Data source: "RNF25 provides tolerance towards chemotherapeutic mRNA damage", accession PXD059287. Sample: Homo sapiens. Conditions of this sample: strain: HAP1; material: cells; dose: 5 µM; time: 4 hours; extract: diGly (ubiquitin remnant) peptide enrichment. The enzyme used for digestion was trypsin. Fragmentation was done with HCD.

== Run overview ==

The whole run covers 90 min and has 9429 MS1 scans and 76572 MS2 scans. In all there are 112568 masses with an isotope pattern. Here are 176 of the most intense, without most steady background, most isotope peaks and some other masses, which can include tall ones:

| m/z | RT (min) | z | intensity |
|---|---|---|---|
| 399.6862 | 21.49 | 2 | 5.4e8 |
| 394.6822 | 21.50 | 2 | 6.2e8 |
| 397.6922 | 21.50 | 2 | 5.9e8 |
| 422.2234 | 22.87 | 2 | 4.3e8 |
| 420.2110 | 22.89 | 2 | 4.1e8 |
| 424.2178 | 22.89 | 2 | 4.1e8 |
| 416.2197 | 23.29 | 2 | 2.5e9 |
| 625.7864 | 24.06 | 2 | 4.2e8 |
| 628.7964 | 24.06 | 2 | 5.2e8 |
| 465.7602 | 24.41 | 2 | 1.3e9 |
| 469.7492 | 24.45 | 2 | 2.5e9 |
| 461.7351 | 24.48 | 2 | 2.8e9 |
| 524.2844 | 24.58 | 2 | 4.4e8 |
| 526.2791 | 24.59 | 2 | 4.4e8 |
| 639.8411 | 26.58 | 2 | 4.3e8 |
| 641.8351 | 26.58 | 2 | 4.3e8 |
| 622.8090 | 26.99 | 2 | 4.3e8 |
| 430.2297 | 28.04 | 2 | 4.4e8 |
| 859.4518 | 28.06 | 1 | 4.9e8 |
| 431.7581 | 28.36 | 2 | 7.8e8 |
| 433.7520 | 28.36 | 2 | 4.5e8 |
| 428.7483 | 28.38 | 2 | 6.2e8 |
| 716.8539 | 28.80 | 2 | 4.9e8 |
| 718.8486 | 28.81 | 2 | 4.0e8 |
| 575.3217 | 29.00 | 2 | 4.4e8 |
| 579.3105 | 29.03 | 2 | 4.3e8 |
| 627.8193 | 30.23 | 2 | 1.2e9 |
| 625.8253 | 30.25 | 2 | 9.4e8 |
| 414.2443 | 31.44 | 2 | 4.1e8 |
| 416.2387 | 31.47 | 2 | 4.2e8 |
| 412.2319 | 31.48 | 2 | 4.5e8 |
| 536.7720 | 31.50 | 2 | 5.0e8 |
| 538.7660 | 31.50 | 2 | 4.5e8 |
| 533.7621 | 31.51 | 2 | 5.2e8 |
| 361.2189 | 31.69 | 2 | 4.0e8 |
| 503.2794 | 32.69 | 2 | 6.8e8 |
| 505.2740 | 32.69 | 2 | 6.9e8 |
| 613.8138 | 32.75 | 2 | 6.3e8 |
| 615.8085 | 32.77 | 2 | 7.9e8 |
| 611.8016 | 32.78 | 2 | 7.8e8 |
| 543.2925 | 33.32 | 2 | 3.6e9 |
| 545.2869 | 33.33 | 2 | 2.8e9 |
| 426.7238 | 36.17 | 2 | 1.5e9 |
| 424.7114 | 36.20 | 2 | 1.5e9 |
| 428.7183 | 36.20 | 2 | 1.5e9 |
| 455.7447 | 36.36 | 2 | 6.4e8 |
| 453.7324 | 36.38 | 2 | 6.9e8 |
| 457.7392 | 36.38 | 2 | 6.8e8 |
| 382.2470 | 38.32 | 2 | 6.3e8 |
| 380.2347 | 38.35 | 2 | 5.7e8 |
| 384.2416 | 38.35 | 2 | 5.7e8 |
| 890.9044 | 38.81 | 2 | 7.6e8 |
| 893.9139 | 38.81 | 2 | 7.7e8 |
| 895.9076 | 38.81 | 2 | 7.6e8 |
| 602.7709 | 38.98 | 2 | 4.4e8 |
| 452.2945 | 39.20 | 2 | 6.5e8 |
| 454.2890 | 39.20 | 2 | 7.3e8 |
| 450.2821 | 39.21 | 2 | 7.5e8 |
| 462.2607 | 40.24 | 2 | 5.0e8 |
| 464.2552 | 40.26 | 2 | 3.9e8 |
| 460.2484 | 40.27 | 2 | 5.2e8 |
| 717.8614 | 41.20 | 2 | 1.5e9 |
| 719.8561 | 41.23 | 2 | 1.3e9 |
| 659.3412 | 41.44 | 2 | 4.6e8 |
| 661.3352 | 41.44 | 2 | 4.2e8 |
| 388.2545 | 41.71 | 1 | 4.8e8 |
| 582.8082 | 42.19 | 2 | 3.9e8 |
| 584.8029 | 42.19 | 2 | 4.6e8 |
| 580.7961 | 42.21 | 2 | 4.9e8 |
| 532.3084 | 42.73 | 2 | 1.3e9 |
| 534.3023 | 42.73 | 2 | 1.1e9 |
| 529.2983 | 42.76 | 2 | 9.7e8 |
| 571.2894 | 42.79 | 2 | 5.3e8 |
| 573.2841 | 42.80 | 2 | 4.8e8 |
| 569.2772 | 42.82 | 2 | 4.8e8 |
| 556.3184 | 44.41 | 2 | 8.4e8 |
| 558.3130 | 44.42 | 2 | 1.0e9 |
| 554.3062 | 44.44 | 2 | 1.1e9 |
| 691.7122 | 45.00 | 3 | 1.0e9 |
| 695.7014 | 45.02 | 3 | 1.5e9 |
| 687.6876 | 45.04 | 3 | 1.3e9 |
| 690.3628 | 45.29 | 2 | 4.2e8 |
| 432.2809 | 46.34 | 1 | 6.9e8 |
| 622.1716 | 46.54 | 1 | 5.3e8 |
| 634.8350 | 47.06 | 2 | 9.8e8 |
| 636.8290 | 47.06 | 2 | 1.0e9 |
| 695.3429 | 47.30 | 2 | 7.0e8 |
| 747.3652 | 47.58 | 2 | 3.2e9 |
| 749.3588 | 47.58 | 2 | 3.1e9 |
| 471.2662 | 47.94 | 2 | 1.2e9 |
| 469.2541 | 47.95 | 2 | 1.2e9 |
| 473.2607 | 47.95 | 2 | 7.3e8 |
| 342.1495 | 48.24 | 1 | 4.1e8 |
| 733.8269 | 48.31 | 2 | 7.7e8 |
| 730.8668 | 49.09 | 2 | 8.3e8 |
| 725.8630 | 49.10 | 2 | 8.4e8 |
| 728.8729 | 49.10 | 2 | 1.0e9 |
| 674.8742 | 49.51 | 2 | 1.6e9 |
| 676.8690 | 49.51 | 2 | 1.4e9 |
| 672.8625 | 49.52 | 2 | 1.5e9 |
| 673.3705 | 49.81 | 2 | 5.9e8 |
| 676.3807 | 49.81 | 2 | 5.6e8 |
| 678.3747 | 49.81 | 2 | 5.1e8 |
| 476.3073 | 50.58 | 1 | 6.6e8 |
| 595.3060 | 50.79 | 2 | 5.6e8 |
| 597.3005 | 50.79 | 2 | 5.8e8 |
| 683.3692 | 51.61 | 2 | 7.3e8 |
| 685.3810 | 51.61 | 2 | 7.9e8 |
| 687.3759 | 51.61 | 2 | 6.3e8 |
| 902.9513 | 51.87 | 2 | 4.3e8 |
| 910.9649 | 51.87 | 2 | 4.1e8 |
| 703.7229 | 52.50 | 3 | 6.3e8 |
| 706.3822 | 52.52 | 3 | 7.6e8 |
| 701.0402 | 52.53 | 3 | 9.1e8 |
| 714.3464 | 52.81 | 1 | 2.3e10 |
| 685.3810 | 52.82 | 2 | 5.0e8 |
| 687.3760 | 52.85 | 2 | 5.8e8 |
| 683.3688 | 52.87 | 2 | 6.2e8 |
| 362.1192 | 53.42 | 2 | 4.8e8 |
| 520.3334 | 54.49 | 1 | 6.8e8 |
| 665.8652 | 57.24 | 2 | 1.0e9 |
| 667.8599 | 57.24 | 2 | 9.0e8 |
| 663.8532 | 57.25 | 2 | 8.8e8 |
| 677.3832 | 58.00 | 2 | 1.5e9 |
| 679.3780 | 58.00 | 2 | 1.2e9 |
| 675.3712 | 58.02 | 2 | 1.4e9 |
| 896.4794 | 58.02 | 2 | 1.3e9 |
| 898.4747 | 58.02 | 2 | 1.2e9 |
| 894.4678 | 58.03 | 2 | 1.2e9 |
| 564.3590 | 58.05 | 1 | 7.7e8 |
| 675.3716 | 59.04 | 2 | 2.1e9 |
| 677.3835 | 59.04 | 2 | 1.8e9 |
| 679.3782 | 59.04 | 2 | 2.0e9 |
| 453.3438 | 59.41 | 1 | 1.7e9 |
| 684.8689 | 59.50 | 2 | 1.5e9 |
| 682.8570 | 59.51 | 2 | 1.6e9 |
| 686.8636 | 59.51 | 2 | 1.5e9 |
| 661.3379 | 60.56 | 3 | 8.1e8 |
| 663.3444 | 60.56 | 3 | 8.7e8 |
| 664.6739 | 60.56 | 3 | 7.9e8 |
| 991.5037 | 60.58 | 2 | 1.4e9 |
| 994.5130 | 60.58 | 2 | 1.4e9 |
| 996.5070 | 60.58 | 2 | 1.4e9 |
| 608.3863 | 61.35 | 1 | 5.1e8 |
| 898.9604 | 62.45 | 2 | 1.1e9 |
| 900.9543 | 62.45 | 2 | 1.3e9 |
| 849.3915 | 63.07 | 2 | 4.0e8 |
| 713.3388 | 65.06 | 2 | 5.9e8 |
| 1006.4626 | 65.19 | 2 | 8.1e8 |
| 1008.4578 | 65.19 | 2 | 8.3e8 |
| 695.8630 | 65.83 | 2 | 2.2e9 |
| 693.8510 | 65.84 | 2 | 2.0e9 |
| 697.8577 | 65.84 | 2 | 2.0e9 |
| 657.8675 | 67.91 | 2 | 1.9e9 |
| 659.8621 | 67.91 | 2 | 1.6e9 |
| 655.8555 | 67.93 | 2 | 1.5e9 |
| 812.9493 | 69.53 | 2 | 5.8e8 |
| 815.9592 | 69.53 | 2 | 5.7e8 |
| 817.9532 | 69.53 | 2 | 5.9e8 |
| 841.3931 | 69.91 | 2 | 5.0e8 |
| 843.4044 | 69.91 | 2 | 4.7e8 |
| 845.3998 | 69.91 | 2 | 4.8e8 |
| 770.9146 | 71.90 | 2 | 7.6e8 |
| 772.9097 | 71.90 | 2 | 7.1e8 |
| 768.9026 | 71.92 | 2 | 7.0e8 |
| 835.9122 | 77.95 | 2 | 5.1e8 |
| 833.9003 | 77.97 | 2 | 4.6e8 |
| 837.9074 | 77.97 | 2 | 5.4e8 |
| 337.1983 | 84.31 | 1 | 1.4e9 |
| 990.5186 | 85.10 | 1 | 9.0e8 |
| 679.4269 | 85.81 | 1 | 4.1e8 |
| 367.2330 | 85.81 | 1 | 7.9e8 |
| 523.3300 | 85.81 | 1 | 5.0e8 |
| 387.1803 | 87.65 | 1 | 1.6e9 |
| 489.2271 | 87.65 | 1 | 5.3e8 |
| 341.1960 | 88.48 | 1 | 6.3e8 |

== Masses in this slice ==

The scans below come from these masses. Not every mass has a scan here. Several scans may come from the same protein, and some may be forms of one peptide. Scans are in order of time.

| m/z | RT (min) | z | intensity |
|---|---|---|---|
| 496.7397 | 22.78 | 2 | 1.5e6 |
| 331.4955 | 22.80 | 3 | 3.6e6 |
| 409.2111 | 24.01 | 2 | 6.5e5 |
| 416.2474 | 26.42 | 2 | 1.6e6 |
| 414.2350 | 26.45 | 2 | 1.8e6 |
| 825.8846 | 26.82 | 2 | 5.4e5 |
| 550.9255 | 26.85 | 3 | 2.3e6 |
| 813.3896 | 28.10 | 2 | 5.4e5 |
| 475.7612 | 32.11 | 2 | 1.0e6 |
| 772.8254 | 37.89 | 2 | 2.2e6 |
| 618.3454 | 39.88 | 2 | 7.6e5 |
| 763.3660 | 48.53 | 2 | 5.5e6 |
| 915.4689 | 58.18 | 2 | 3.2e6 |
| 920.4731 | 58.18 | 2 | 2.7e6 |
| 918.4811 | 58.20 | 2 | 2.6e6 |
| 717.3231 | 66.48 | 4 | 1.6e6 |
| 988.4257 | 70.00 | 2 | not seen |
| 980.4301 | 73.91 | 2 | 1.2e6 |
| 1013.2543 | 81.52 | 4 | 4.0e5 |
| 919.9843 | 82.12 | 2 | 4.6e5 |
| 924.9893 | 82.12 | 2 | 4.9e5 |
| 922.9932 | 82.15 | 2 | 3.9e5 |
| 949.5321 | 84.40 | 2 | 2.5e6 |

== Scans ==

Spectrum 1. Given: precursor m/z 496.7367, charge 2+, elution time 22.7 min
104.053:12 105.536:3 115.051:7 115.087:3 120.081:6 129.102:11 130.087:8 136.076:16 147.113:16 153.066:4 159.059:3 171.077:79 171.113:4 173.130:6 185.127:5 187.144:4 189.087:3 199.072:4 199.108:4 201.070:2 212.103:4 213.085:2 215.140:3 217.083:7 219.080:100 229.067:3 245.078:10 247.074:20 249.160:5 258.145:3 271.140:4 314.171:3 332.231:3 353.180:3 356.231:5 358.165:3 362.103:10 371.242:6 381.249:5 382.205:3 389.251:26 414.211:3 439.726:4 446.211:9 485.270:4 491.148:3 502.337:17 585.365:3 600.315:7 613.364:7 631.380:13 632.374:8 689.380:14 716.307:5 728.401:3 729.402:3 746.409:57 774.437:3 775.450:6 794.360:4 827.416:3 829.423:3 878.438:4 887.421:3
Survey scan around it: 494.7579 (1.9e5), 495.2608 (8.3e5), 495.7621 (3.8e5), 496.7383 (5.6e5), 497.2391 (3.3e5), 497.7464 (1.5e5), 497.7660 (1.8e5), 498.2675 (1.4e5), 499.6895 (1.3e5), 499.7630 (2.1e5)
Explained peaks: 104.053 -> imm M; 129.102 -> y1-H2O; 130.087 -> y1-NH3; 147.113 -> y1; 217.083 -> DE-CO internal; 219.080 -> a2; 229.067 -> b2-H2O; 245.078 -> DE internal; 247.074 -> b2; 356.231 -> LK[GG] internal; 358.165 -> DEL internal; 362.103 -> b3; 371.242 -> y2-H2O; 389.251 -> y2; 485.270 -> ELK[GG] internal; 491.148 -> b4; 502.337 -> y3; 613.364 -> y4-H2O; 631.380 -> y4; 728.401 -> y5-H2O; 746.409 -> y5
Peptide: DMDELK[GG]K (90%)

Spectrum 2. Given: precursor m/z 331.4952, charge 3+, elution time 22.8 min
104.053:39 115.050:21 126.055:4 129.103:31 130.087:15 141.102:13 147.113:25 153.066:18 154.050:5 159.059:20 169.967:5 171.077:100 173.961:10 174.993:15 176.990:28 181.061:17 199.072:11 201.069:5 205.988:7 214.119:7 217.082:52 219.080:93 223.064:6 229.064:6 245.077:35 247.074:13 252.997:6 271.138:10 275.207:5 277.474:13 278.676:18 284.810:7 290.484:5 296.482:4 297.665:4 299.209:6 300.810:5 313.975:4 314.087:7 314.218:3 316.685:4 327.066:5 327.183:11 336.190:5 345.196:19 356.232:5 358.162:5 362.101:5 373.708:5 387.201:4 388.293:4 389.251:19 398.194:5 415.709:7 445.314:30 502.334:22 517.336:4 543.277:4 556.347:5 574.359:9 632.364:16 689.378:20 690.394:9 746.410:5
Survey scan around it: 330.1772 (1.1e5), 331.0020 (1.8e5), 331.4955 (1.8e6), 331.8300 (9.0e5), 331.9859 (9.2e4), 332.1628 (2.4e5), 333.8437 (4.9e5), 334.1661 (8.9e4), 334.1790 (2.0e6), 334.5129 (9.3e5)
Same neutral mass as scan 1, in a different charge state and at about the same time. Shared peaks include scan 1's b2, b3, y1, y2, y3 and y5.
Explained peaks: 104.053 -> imm M; 129.103 -> y1-H2O; 130.087 -> y1-NH3; 147.113 -> y1; 219.080 -> a2; 229.064 -> b2-H2O; 247.074 -> b2; 358.162 -> DEL internal; 362.101 -> b3; 373.708 -> y5²⁺; 389.251 -> y2; 502.334 -> y3; 746.410 -> y5
Peptide: DMDELK[GG]K (99%)

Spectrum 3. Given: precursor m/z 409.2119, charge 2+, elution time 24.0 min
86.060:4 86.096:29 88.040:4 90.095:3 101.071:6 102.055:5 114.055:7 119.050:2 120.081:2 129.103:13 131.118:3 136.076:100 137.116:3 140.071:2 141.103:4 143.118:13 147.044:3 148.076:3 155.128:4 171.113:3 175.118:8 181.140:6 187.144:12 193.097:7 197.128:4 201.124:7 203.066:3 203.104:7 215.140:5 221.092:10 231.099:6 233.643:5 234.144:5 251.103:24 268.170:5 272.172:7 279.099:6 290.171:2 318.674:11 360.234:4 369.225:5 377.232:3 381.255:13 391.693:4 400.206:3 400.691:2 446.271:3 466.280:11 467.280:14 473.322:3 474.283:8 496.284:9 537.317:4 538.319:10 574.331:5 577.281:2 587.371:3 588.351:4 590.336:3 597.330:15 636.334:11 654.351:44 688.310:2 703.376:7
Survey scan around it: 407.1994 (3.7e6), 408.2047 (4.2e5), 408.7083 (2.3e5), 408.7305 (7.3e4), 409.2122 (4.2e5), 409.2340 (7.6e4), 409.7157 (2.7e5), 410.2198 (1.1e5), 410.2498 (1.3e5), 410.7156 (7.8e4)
Explained peaks: 86.096 -> imm L/I; 88.040 -> imm D; 136.076 -> imm Y; 181.140 -> y1; 193.097 -> a2; 201.124 -> LS internal; 221.092 -> b2; 268.170 -> y2; 318.674 -> y6-H2O²⁺; 381.255 -> y3; 400.206 -> p-H2O²⁺; 496.284 -> y4; 597.330 -> y5; 636.334 -> y6-H2O; 654.351 -> y6
Peptide: YGTDLSR[Label:13C(6)] (99%)

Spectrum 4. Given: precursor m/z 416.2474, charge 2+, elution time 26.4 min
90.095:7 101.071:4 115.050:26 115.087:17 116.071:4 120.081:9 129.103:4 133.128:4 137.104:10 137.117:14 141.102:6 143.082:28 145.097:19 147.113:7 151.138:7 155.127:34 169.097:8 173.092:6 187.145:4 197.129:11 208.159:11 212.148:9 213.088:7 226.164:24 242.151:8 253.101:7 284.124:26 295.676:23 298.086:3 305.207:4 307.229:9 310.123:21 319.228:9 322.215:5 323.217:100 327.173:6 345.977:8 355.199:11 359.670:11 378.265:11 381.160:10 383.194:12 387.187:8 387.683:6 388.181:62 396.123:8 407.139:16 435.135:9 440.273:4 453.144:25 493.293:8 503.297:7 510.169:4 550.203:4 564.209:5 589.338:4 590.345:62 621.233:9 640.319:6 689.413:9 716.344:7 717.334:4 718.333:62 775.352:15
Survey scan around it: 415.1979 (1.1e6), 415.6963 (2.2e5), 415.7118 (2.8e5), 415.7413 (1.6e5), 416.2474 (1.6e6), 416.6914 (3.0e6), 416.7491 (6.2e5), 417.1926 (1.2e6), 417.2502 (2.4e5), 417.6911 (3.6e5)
Explained peaks: 115.087 -> a2; 133.128 -> y1-H2O; 143.082 -> b2; 151.138 -> y1; 208.159 -> y2; 242.151 -> b3; 284.124 -> PDA internal; 295.676 -> y6²⁺; 307.229 -> y3; 378.265 -> y4; 383.194 -> AVPD internal; 493.293 -> y5; 590.345 -> y6; 689.413 -> y7
Peptide: AAVPDAVGK[Label:2H(4)] (99%)

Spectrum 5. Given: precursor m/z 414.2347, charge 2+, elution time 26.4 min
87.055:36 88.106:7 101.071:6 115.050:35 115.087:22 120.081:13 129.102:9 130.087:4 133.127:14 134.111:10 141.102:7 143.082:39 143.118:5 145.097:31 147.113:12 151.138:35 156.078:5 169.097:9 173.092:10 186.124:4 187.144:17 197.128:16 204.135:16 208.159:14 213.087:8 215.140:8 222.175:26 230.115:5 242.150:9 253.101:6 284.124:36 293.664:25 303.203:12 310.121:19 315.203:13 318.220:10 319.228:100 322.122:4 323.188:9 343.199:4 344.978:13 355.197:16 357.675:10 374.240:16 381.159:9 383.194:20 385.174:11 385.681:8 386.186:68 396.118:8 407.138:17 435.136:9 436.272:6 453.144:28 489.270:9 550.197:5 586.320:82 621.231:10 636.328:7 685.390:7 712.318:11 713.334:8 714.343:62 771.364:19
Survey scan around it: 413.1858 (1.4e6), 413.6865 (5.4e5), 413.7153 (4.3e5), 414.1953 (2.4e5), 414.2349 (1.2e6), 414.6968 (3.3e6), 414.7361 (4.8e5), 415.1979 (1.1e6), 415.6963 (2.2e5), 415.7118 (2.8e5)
Against scan 4, the neutral mass is about 4.03 Da lighter. Shared peaks include that scan's b2 and b3. Moved by the same mass: scan 4's y1 to 147.113, y2 to 204.135, y3 to 303.203, y4 to 374.240, y5 to 489.270.
Explained peaks: 115.087 -> a2; 129.102 -> y1-H2O; 130.087 -> y1-NH3; 143.082 -> b2; 147.113 -> y1; 186.124 -> y2-H2O; 204.135 -> y2; 242.150 -> b3; 284.124 -> PDA internal; 293.664 -> y6²⁺; 303.203 -> y3; 343.199 -> y7²⁺; 374.240 -> y4; 383.194 -> AVPD internal; 489.270 -> y5; 586.320 -> y6; 685.390 -> y7
Peptide: AAVPDAVGK (99%)

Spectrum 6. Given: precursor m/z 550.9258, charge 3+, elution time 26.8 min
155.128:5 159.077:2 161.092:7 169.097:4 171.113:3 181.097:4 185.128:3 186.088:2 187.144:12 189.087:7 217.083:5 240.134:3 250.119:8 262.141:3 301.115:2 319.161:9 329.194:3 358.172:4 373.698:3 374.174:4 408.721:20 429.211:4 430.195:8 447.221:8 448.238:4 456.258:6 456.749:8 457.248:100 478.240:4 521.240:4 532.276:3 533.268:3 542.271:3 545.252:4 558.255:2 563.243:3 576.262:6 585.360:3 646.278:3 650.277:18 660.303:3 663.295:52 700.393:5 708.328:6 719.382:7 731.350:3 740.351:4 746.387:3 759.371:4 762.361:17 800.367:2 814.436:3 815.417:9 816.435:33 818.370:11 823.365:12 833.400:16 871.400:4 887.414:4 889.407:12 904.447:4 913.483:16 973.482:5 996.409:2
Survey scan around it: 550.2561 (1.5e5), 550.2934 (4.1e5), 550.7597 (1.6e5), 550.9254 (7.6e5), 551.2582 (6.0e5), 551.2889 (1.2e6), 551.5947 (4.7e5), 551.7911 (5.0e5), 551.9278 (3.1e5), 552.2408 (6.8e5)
Explained peaks: 240.134 -> PAA internal; 262.141 -> y2; 301.115 -> QGD internal; 319.161 -> y3; 358.172 -> b2; 374.174 -> b5²⁺; 429.211 -> y4-H2O; 430.195 -> y4-NH3; 447.221 -> y4; 521.240 -> b3; 545.252 -> p-NH3³⁺; 558.255 -> y5-H2O; 576.262 -> y5; 650.277 -> b4; 663.295 -> y6; 759.371 -> y13-H2O²⁺; 762.361 -> y7; 818.370 -> b6; 833.400 -> y8; 871.400 -> b7-H2O; 887.414 -> y9-NH3; 889.407 -> b7; 904.447 -> y9
Peptide: DK[GG]YEPAAVSEQGDK (99%)

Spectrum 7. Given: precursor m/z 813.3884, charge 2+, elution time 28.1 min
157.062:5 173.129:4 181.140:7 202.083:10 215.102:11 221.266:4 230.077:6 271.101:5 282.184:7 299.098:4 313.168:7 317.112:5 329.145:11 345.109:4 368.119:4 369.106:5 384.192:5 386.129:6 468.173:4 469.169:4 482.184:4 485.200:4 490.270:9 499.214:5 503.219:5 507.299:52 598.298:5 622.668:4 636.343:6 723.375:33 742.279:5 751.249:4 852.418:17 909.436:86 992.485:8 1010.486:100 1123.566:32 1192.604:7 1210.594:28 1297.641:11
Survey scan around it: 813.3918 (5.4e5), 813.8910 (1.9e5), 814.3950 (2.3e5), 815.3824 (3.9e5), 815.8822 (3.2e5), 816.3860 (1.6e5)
Explained peaks: 181.140 -> y1; 202.083 -> NS internal; 215.102 -> b2; 230.077 -> DN internal; 282.184 -> y2; 299.098 -> DNS-H2O internal; 317.112 -> DNS internal; 329.145 -> b3; 485.200 -> b5-H2O; 490.270 -> y4-NH3; 503.219 -> b5; 507.299 -> y4; 636.343 -> y5; 723.375 -> y6; 852.418 -> y7; 909.436 -> y8; 992.485 -> y9-H2O; 1010.486 -> y9; 1123.566 -> y10; 1192.604 -> y11-H2O; 1210.594 -> y11; 1297.641 -> y12
Peptide: VDNSSLTGESEPQTR[Label:13C(6)] (99%)

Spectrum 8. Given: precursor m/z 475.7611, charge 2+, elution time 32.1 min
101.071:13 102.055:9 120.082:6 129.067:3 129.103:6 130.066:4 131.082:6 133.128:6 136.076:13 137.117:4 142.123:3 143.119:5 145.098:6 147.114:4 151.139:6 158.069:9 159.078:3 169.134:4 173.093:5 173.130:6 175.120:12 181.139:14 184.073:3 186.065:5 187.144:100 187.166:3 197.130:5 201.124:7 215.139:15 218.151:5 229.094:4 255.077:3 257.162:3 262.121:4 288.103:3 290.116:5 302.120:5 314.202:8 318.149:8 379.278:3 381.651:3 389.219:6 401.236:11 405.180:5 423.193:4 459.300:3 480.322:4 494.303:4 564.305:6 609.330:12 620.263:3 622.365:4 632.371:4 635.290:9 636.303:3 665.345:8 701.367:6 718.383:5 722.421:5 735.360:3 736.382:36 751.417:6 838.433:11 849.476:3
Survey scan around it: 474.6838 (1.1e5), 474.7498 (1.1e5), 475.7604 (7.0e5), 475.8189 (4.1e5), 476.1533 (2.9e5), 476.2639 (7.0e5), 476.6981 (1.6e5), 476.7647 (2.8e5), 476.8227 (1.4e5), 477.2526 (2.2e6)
Explained peaks: 133.128 -> y1-H2O; 136.076 -> imm Y; 145.098 -> AT-CO internal; 151.139 -> y1; 173.093 -> AT internal; 187.144 -> a2; 197.130 -> b2-H2O; 215.139 -> b2; 314.202 -> y2; 401.236 -> y3; 564.305 -> y4; 665.345 -> y5; 718.383 -> y6-H2O; 736.382 -> y6; 849.476 -> y7
Peptide: TLATYSYK[Label:2H(4)] (99%)

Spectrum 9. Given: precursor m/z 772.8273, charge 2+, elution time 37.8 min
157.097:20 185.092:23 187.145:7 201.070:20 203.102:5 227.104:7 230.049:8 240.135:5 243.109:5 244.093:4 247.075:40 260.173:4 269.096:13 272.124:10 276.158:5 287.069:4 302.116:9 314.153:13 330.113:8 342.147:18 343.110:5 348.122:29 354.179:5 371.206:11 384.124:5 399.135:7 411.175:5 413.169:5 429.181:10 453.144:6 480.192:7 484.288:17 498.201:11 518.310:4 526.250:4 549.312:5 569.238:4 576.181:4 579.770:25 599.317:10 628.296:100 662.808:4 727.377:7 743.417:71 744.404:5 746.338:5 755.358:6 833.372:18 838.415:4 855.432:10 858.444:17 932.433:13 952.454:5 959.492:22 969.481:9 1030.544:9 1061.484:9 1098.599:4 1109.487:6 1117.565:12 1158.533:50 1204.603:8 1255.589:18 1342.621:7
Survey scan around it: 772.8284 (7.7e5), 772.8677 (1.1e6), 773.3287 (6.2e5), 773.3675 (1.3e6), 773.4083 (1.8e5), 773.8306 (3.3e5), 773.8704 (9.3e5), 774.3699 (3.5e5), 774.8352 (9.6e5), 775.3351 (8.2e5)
Explained peaks: 247.075 -> y1; 330.113 -> y2-H2O; 348.122 -> y2; 354.179 -> b2-NH3; 371.206 -> b2; 484.288 -> b3; 576.181 -> y3; 599.317 -> b4; 727.377 -> b5; 838.415 -> b6-NH3; 855.432 -> b6; 952.454 -> b7-NH3; 969.481 -> b7
Peptide: K[+114.0429]QIDQQNC[+125.0477]TC[+125.0477] (90%)
Apparently also in the isolation window: TTSPPEVSGYSYEK [z=2] - 203.102 -> b2; 276.158 -> y2; 526.250 -> y4; 746.338 -> y6; 833.372 -> y7; 932.433 -> y8; 1061.484 -> y9; 1158.533 -> y10; 1255.589 -> y11; 1342.621 -> y12

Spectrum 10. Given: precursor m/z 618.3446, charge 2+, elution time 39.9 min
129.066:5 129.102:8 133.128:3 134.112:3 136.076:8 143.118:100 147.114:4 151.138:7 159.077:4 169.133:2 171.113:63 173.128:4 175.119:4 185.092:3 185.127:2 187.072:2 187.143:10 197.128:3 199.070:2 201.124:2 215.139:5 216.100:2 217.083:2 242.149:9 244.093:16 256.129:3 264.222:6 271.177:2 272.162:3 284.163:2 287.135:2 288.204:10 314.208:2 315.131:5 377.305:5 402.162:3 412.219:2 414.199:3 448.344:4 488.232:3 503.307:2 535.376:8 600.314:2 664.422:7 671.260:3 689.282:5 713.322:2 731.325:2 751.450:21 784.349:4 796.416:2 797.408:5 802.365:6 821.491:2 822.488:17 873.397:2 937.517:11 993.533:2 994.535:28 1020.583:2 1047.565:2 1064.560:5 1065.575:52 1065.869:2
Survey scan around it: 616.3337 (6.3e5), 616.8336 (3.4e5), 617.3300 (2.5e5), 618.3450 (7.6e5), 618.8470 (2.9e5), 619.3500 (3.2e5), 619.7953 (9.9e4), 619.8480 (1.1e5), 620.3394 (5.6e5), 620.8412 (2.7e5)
Explained peaks: 129.066 -> AG internal; 133.128 -> y1-H2O; 134.112 -> y1-NH3; 143.118 -> a2; 151.138 -> y1; 159.077 -> AS internal; 171.113 -> b2; 185.127 -> AL internal; 187.072 -> DA internal; 199.070 -> SE-H2O internal; 217.083 -> SE internal; 242.149 -> b3; 244.093 -> AGD internal; 264.222 -> y2; 272.162 -> SAL internal; 315.131 -> AGDA internal; 377.305 -> y3; 414.199 -> b5; 448.344 -> y4; 535.376 -> y5; 664.422 -> y6; 751.450 -> y7; 822.488 -> y8; 937.517 -> y9; 994.535 -> y10; 1047.565 -> y11-H2O; 1065.575 -> y11
Peptide: AVAGDASESALLK[Label:2H(4)] (99%)

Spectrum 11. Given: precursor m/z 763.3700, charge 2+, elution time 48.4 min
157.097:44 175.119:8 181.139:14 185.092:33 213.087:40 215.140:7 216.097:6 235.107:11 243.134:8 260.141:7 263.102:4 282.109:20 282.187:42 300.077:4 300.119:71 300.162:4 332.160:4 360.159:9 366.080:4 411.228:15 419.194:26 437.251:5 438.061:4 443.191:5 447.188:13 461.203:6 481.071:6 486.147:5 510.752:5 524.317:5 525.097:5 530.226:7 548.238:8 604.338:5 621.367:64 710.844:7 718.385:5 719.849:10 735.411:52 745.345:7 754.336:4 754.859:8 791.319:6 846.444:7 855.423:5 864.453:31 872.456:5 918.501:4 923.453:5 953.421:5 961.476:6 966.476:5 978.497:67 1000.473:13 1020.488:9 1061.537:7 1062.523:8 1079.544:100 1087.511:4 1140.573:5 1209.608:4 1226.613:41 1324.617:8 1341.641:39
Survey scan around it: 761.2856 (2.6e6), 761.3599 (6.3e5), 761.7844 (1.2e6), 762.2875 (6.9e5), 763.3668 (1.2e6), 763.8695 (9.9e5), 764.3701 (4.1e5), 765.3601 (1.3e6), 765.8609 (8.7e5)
Explained peaks: 157.097 -> a2; 181.139 -> y1; 185.092 -> b2; 213.087 -> PD internal; 215.140 -> LE-CO internal; 216.097 -> TN internal; 235.107 -> DF-CO internal; 243.134 -> LE internal; 263.102 -> DF internal; 282.109 -> b3-H2O; 282.187 -> y2; 300.119 -> b3; 411.228 -> y3; 419.194 -> a4; 447.188 -> b4; 461.203 -> PDFT internal; 524.317 -> y4; 530.226 -> b5-H2O; 548.238 -> b5; 604.338 -> y5-NH3; 621.367 -> y5; 710.844 -> y12-H2O²⁺; 718.385 -> y6-NH3; 719.849 -> y12²⁺; 735.411 -> y6; 754.859 -> p-NH3²⁺; 791.319 -> b7; 846.444 -> y7-H2O; 864.453 -> y7; 961.476 -> y8-NH3; 978.497 -> y8; 1061.537 -> y9-H2O; 1062.523 -> y9-NH3; 1079.544 -> y9; 1226.613 -> y10; 1324.617 -> y11-NH3; 1341.641 -> y11
Peptide: SPDFTNENPLETR[Label:13C(6)] (99%)

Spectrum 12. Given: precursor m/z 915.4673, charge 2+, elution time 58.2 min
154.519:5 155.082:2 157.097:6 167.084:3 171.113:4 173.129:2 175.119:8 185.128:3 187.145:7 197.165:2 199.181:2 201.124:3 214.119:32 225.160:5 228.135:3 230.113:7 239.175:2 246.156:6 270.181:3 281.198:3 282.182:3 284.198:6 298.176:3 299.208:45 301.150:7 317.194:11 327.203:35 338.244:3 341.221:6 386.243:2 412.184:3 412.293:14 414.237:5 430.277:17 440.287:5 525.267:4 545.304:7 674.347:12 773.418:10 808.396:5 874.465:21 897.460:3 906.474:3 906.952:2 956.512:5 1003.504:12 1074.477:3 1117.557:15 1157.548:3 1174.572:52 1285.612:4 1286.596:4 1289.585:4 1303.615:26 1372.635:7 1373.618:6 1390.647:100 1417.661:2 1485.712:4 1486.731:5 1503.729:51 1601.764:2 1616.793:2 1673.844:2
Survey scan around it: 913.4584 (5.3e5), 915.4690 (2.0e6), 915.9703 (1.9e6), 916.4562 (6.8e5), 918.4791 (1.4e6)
Explained peaks: 157.097 -> b2; 171.113 -> GI internal; 173.129 -> IS-CO internal; 175.119 -> y1; 185.128 -> IA internal; 201.124 -> IS internal; 214.119 -> b3; 246.156 -> y2; 270.181 -> VGI internal; 284.198 -> GII internal; 299.208 -> a4; 317.194 -> y3; 327.203 -> b4; 412.293 -> a5; 430.277 -> y4; 440.287 -> b5; 545.304 -> y5; 674.347 -> y6; 773.418 -> y7; 874.465 -> y8; 906.952 -> p-NH3²⁺; 1003.504 -> y9; 1117.557 -> y10; 1157.548 -> y11-NH3; 1174.572 -> y11; 1286.596 -> y12-NH3; 1303.615 -> y12; 1372.635 -> y13-H2O; 1373.618 -> y13-NH3; 1390.647 -> y13; 1485.712 -> y14-H2O; 1503.729 -> y14; 1673.844 -> y16
Peptide: GVGIISEGNETVEDIAAR (99%)

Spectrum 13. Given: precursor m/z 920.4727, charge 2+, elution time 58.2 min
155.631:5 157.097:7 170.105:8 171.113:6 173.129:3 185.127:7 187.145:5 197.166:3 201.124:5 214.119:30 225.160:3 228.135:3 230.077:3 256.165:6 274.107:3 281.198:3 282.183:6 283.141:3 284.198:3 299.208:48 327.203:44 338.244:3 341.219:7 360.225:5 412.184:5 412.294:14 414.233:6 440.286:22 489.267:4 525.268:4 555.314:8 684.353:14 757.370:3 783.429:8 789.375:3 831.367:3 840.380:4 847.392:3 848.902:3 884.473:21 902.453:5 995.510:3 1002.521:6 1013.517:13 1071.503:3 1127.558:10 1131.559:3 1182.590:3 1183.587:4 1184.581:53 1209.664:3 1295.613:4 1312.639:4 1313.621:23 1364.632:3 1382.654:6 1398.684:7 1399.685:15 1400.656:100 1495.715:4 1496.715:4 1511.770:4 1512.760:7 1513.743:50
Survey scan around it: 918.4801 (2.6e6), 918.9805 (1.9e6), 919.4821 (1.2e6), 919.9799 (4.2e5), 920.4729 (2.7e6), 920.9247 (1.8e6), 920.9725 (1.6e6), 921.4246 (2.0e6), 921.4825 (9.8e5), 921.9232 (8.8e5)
Against scan 12, the neutral mass is about 10.01 Da heavier. Recurring here: that scan's b2, b3, b4 and b5. Shifted by that mass: that scan's y1 to 185.127, y2 to 256.165, y5 to 555.314, y6 to 684.353, y7 to 783.429.
Explained peaks: 157.097 -> b2; 171.113 -> GI internal; 173.129 -> IS-CO internal; 185.127 -> y1; 201.124 -> IS internal; 214.119 -> b3; 256.165 -> y2; 284.198 -> GII internal; 299.208 -> a4; 327.203 -> b4; 412.294 -> a5; 440.286 -> b5; 555.314 -> y5; 684.353 -> y6; 757.370 -> y14²⁺; 783.429 -> y7; 884.473 -> y8; 995.510 -> y9-H2O; 1013.517 -> y9; 1127.558 -> y10; 1184.581 -> y11; 1295.613 -> y12-H2O; 1313.621 -> y12; 1382.654 -> b14-H2O; 1400.656 -> b14; 1496.715 -> b15-NH3; 1513.743 -> b15
Peptide: GVGIISEGNETVEDIAAR[Label:13C(6)15N(4)] (99%)

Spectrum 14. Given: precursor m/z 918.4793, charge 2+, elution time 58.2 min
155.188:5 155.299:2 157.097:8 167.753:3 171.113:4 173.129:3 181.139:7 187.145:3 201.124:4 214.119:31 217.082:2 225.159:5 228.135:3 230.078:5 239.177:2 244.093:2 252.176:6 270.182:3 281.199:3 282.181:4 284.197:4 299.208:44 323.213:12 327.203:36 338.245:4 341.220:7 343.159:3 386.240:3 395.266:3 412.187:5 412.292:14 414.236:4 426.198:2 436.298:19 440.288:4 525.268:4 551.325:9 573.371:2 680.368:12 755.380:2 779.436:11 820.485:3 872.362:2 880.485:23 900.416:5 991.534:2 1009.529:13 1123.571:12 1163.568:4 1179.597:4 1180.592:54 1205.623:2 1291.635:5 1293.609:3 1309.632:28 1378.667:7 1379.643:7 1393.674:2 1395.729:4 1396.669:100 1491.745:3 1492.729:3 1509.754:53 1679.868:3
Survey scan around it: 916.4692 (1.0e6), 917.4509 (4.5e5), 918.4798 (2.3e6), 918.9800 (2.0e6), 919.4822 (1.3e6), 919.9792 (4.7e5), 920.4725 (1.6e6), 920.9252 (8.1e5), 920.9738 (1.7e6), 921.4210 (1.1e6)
Relative to scan 12, this peptide measures about 6.02 Da heavier. Shared peaks include that scan's b2, b3, b4 and b5. Moved by the same mass: scan 12's y1 to 181.139, y2 to 252.176, y3 to 323.213, y4 to 436.298, y5 to 551.325.
Explained peaks: 157.097 -> b2; 171.113 -> GI internal; 173.129 -> IS-CO internal; 181.139 -> y1; 201.124 -> IS internal; 214.119 -> b3; 217.082 -> SE internal; 244.093 -> NE internal; 252.176 -> y2; 270.182 -> VGI internal; 284.197 -> GII internal; 299.208 -> a4; 323.213 -> y3; 327.203 -> b4; 412.292 -> a5; 436.298 -> y4; 440.288 -> b5; 551.325 -> y5; 680.368 -> y6; 755.380 -> y14²⁺; 779.436 -> y7; 880.485 -> y8; 1009.529 -> y9; 1123.571 -> y10; 1163.568 -> y11-NH3; 1180.592 -> y11; 1291.635 -> y12-H2O; 1309.632 -> y12; 1378.667 -> y13-H2O; 1379.643 -> y13-NH3; 1396.669 -> y13; 1491.745 -> y14-H2O; 1492.729 -> y14-NH3; 1509.754 -> y14; 1679.868 -> y16
Peptide: GVGIISEGNETVEDIAAR[Label:13C(6)] (99%)

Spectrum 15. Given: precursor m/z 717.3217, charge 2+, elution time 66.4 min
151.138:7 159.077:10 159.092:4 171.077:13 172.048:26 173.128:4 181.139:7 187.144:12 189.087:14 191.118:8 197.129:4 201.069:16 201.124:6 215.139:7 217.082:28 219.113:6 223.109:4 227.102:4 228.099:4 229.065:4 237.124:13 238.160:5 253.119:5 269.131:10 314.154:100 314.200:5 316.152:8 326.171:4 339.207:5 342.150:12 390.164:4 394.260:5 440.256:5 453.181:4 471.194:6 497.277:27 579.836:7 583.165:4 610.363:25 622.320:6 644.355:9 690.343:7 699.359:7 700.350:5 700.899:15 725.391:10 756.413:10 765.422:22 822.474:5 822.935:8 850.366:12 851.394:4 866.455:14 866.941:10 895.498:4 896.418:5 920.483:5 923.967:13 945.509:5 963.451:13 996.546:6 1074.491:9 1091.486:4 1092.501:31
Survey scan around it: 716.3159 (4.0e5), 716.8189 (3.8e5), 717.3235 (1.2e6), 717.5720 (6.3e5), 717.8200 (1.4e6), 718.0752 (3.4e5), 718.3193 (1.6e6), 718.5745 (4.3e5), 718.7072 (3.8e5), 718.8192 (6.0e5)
Explained peaks: 151.138 -> y1; 201.069 -> a1; 314.154 -> a2; 342.150 -> b2; 394.260 -> y4; 453.181 -> b3-H2O; 471.194 -> b3; 622.320 -> y5; 850.366 -> y6; 963.451 -> y7; 1074.491 -> y8-H2O; 1092.501 -> y8
Peptide: C[+125.0477]IELC[+125.0477]C[+125.0477]GSVK[+4.0251] (80%) / something unlisted (20%)

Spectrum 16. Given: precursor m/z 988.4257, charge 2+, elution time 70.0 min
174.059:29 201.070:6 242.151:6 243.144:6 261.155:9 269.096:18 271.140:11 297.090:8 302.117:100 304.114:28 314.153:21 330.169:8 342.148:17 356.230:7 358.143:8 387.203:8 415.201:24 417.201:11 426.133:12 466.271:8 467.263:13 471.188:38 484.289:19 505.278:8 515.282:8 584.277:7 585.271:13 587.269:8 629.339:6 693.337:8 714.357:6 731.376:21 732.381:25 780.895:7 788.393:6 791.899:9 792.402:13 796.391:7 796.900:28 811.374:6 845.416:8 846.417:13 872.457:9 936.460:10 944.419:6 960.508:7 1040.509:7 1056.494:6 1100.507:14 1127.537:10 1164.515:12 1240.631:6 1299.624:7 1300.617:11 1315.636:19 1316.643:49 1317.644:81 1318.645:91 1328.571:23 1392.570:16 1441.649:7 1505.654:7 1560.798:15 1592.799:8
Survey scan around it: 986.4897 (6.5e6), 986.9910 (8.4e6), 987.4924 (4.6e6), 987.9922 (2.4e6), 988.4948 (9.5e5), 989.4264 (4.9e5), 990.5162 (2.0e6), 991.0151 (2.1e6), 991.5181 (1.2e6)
Explained peaks: 201.070 -> a1; 314.153 -> a2; 342.148 -> b2; 471.188 -> b3; 584.277 -> b4; 629.339 -> y4-CH4SO; 693.337 -> y4; 792.402 -> y5; 872.457 -> y7-CH4SO; 936.460 -> y7; 1164.515 -> y8; 1328.571 -> y9-CH4SO; 1392.570 -> y9; 1441.649 -> y10-CH4SO; 1505.654 -> y10
Peptide: C[+125.0477]IELC[+125.0477]C[+125.0477]GSVK[+114.0429]EM[+15.9949]R (90%)

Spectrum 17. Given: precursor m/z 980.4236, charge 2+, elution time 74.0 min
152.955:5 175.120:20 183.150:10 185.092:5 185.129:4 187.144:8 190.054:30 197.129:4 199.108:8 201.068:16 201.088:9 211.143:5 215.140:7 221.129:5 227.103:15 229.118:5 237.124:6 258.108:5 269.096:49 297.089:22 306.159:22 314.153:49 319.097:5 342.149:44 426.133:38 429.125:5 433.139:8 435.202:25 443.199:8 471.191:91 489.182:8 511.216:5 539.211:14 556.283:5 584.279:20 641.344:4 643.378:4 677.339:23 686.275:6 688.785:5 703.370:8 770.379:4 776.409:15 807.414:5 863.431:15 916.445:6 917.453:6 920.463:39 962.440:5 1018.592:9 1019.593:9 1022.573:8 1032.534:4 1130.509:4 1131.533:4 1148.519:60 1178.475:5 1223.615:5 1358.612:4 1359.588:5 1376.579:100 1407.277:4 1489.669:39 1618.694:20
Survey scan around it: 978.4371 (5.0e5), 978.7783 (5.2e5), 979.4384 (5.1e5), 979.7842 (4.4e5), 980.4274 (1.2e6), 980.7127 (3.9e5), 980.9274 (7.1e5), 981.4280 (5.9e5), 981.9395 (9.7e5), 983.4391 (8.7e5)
Relative to scan 16, this peptide measures about 16.00 Da lighter. Shared peaks include scan 16's b2, b3 and b4. Shifted by that mass: that scan's y4 to 677.339, y5 to 776.409, y7 to 920.463, y8 to 1148.519, y9 to 1376.579.
Explained peaks: 175.120 -> y1; 201.068 -> a1; 306.159 -> y2; 314.153 -> a2; 342.149 -> b2; 435.202 -> y3; 443.199 -> a3; 471.191 -> b3; 556.283 -> a4; 584.279 -> b4; 677.339 -> y4; 688.785 -> y9²⁺; 776.409 -> y5; 920.463 -> y7; 1130.509 -> y8-H2O; 1148.519 -> y8; 1376.579 -> y9; 1489.669 -> y10; 1618.694 -> y11
Peptide: C[+125.0477]IELC[+125.0477]C[+125.0477]GSVK[+114.0429]EMR (90%)

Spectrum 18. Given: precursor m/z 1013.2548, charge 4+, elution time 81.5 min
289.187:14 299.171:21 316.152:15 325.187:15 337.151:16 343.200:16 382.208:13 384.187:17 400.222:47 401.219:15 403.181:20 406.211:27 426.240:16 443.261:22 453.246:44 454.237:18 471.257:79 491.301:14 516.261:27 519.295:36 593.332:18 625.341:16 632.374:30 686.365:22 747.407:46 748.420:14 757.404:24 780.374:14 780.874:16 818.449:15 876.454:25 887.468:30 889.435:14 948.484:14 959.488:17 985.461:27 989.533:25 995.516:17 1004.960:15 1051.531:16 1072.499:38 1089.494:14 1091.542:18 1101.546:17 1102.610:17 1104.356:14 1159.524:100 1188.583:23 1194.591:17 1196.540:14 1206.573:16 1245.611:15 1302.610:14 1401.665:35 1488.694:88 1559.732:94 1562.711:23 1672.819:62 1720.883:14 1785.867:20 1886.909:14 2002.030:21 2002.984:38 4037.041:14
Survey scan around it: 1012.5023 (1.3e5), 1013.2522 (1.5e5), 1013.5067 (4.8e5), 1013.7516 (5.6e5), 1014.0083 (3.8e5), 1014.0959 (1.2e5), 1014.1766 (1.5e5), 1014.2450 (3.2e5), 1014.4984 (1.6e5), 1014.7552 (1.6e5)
Explained peaks: 299.171 -> VQA internal; 316.152 -> TVD internal; 382.208 -> b4-H2O; 400.222 -> b4; 403.181 -> y2; 406.211 -> PGPPG internal; 443.261 -> a5; 453.246 -> b5-H2O; 454.237 -> b5-NH3; 471.257 -> b5; 516.261 -> y3; 519.295 -> PGPPGL internal; 593.332 -> PPGLLD internal; 625.341 -> b7; 686.365 -> y5; 757.404 -> y6; 780.374 -> y12²⁺; 780.874 -> y12²⁺ isotope; 876.454 -> b10; 985.461 -> y7; 989.533 -> b11; 1072.499 -> y8; 1101.546 -> y18²⁺; 1102.610 -> b12; 1159.524 -> y9; 1302.610 -> y22²⁺; 1401.665 -> y10; 1488.694 -> y11; 1559.732 -> y12; 1672.819 -> y13; 1785.867 -> y14; 1886.909 -> y15
Peptide: ATVQAPGPPGLLDGTADDATTVDTLLASK[+114.0429]SSC[+125.0477]AGLLC[+125.0477]R (90%)

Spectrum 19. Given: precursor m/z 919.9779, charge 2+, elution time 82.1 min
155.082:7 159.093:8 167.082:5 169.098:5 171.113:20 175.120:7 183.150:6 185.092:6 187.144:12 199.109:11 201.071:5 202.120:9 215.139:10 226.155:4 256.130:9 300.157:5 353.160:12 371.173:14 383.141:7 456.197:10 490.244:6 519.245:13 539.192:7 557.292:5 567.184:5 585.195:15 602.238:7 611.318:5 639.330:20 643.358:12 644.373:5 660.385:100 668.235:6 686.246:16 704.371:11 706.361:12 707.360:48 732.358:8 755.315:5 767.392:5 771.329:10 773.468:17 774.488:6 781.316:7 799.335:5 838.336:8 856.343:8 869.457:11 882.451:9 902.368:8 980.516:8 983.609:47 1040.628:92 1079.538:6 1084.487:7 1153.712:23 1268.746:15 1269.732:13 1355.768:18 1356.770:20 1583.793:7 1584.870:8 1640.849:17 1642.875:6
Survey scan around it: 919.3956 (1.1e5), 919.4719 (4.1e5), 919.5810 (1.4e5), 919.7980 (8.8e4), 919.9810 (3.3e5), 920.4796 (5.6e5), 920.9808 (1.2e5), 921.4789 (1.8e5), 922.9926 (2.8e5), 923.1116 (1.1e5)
Explained peaks: 155.082 -> PG internal; 171.113 -> a2; 175.120 -> y1; 199.109 -> b2; 256.130 -> b3; 383.141 -> PGC[+125.0477] internal; 643.358 -> y5-NH3; 660.385 -> y5; 668.235 -> b6-H2O; 686.246 -> b6; 773.468 -> y6; 781.316 -> b7-H2O; 799.335 -> b7; 838.336 -> b8-H2O; 869.457 -> y15²⁺; 983.609 -> y8; 1040.628 -> y9; 1153.712 -> y10; 1268.746 -> y11; 1355.768 -> y12; 1356.770 -> y12 isotope; 1640.849 -> y14
Peptide: TPGC[+125.0477]SDLGPLIPQFLR (90%)

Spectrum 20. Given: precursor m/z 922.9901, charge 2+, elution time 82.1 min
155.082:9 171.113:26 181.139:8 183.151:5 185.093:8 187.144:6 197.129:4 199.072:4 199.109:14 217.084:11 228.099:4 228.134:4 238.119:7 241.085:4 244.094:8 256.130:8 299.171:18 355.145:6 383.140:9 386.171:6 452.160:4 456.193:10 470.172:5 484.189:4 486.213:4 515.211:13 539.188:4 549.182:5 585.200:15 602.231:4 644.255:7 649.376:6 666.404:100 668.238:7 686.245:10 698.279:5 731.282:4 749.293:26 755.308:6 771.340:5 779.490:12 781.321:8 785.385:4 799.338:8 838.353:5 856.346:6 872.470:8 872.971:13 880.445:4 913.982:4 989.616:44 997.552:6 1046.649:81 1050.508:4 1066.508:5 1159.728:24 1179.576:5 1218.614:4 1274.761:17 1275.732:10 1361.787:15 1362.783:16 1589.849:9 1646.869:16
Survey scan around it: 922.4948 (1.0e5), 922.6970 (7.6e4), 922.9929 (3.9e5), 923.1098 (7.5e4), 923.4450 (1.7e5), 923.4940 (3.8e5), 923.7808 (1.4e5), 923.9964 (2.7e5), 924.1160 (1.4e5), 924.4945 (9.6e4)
Against scan 19, this peptide measures about 6.02 Da heavier. The peaks in common include scan 19's b2, b3, b6 and b7. Moved by the same mass: scan 19's y1 to 181.139, y5 to 666.404, y6 to 779.490, y8 to 989.616, y9 to 1046.649.
Explained peaks: 155.082 -> PG internal; 171.113 -> a2; 181.139 -> y1; 199.109 -> b2; 228.134 -> a3; 238.119 -> b3-H2O; 256.130 -> b3; 383.140 -> PGC[+125.0477] internal; 456.193 -> a4; 470.172 -> PGC[+125.0477]S internal; 484.189 -> b4; 585.200 -> PGC[+125.0477]SD internal; 649.376 -> y5-NH3; 666.404 -> y5; 668.238 -> b6-H2O; 686.245 -> b6; 698.279 -> PGC[+125.0477]SDL internal; 771.340 -> a7; 779.490 -> y6; 781.321 -> b7-H2O; 799.338 -> b7; 838.353 -> b8-H2O; 856.346 -> b8; 872.470 -> y15²⁺; 872.971 -> y15²⁺ isotope; 913.982 -> p-H2O²⁺; 989.616 -> y8; 1046.649 -> y9; 1159.728 -> y10; 1179.576 -> b11; 1274.761 -> y11; 1361.787 -> y12; 1362.783 -> y12 isotope; 1589.849 -> y13; 1646.869 -> y14
Peptide: TPGC[+125.0477]SDLGPLIPQFLR[+6.0201] (90%)

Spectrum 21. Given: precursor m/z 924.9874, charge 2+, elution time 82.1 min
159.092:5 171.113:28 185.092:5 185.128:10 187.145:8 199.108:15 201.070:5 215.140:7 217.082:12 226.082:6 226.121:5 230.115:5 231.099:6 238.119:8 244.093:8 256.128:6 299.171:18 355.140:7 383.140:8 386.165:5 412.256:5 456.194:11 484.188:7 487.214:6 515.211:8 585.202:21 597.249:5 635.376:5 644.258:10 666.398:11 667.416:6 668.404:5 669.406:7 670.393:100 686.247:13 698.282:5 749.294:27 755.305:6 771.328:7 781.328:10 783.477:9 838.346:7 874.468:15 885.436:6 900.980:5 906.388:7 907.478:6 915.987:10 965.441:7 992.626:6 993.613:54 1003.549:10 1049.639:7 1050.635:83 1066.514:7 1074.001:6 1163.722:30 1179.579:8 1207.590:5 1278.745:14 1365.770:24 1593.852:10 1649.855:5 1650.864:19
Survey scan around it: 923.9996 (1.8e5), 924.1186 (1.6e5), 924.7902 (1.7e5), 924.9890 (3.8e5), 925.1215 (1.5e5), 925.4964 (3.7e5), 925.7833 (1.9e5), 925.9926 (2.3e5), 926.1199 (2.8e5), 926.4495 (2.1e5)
Relative to scan 19, this peptide measures about 10.02 Da heavier. Shared peaks include scan 19's b2, b3 and b6. Moved by the same mass: scan 19's y5 to 670.393, y6 to 783.477, y8 to 993.613, y9 to 1050.635, y10 to 1163.722.
Explained peaks: 171.113 -> a2; 185.128 -> y1; 199.108 -> b2; 226.121 -> PQ internal; 238.119 -> b3-H2O; 256.128 -> b3; 383.140 -> PGC[+125.0477] internal; 456.194 -> a4; 484.188 -> b4; 585.202 -> PGC[+125.0477]SD internal; 670.393 -> y5; 686.247 -> b6; 698.282 -> PGC[+125.0477]SDL internal; 781.328 -> b7-H2O; 783.477 -> y6; 838.346 -> b8-H2O; 874.468 -> y15²⁺; 915.987 -> p-H2O²⁺; 993.613 -> y8; 1050.635 -> y9; 1163.722 -> y10; 1179.579 -> b11; 1278.745 -> y11; 1365.770 -> y12; 1593.852 -> y13; 1650.864 -> y14
Peptide: TPGC[+125.0477]SDLGPLIPQFLR[+10.0083] (90%)

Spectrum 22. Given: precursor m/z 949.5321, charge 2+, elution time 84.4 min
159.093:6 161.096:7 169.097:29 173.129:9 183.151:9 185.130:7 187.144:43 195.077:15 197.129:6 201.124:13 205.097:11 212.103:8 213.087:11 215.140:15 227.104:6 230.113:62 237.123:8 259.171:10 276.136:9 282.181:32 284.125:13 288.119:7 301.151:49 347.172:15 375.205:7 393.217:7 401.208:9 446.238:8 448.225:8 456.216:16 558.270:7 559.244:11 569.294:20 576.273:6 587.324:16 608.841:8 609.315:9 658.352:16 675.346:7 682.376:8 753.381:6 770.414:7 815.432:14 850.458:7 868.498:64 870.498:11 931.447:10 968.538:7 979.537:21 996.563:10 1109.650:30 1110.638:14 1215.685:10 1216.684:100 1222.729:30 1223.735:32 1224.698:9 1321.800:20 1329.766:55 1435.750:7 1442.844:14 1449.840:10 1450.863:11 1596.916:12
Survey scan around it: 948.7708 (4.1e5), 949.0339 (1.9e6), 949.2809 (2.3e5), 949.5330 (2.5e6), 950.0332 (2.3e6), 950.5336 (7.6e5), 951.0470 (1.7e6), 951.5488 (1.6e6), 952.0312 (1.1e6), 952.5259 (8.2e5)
Explained peaks: 212.103 -> b2-H2O; 213.087 -> b2-NH3; 230.113 -> b2; 282.181 -> PLA internal; 284.125 -> b3-NH3; 301.151 -> b3; 347.172 -> QAF internal; 375.205 -> FQV internal; 446.238 -> AFQV internal; 448.225 -> b4; 558.270 -> b5-H2O; 559.244 -> b5-NH3; 576.273 -> b5; 587.324 -> y4; 658.352 -> y5; 675.346 -> b6; 770.414 -> b7-H2O; 868.498 -> y7; 979.537 -> y8-NH3; 996.563 -> y8; 1109.650 -> y9; 1222.729 -> y10; 1223.735 -> y10 isotope; 1321.800 -> y11; 1449.840 -> y12; 1596.916 -> y13
Peptide: TQAFQVLLQPLAC[+125.0477]VLK via the M+1 peak (90%)

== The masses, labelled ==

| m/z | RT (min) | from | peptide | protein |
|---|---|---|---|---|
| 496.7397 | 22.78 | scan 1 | DMDELK[GG]K | ATP1A1 |
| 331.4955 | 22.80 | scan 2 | DMDELK[GG]K | ATP1A1 |
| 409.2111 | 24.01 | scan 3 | YGTDLSR[Label:13C(6)] | ATP1A1 |
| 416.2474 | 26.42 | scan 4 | AAVPDAVGK[Label:2H(4)] | ATP1A1 (or a close relative) |
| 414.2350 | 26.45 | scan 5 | AAVPDAVGK | ATP1A1 (or a close relative) |
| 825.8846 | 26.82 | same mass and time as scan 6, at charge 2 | DK[GG]YEPAAVSEQGDK | ATP1A1 |
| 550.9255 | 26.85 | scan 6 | DK[GG]YEPAAVSEQGDK | ATP1A1 |
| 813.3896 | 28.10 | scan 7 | VDNSSLTGESEPQTR[Label:13C(6)] | ATP1A1 (or a close relative) |
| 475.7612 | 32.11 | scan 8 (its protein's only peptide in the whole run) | TLATYSYK[Label:2H(4)] | CDC16 (rests on one peptide) |
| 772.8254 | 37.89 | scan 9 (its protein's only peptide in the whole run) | K[+114.0429]QIDQQNC[+125.0477]TC[+125.0477] | KEAP1 (rests on one peptide) |
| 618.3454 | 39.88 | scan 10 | AVAGDASESALLK[Label:2H(4)] | ATP1A1 |
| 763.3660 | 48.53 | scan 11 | SPDFTNENPLETR[Label:13C(6)] | ATP1A1 |
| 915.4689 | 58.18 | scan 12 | GVGIISEGNETVEDIAAR | ATP1A1 (or a close relative) |
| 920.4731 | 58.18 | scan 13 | GVGIISEGNETVEDIAAR[Label:13C(6)15N(4)] | ATP1A1 (or a close relative) |
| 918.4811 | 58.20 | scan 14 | GVGIISEGNETVEDIAAR[Label:13C(6)] | ATP1A1 (or a close relative) |
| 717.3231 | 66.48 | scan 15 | C[+125.0477]IELC[+125.0477]C[+125.0477]GSVK[+4.0251] (uncertain) | ATP1A1, if the peptide is right |
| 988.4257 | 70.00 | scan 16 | C[+125.0477]IELC[+125.0477]C[+125.0477]GSVK[+114.0429]EM[+15.9949]R | ATP1A1 |
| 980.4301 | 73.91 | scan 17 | C[+125.0477]IELC[+125.0477]C[+125.0477]GSVK[+114.0429]EMR | ATP1A1 |
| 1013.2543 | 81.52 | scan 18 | ATVQAPGPPGLLDGTADDATTVDTLLASK[+114.0429]SSC[+125.0477]AGLLC[+125.0477]R | BRAT1 |
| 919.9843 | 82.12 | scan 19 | TPGC[+125.0477]SDLGPLIPQFLR | BRAT1 |
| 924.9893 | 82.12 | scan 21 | TPGC[+125.0477]SDLGPLIPQFLR[+10.0083] | BRAT1 |
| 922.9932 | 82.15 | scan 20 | TPGC[+125.0477]SDLGPLIPQFLR[+6.0201] | BRAT1 |
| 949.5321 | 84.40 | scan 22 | TQAFQVLLQPLAC[+125.0477]VLK via the M+1 peak | BRAT1 |

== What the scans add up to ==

- Scans 1, 2, 3, 4, 5, 6, 7, 10, 11, 12, 13, 14, 16 and 17: 9 peptides of Sodium/potassium-transporting ATPase subunit alpha-1 (ATP1A1, P05023). These scans cover residues 8-21, 31-37, 55-61, 213-240, 446-471, 597-605 and 630-647 of its 1023 residues. 3 of the peptides could also come from a close relative. Scan 15 may belong here too.
- Scans 18, 19, 20, 21 and 22: 3 peptides of Integrator complex assembly factor BRAT1 (BRAT1, Q6PJG6). These scans cover residues 314-367 and 484-499 of its 821 residues.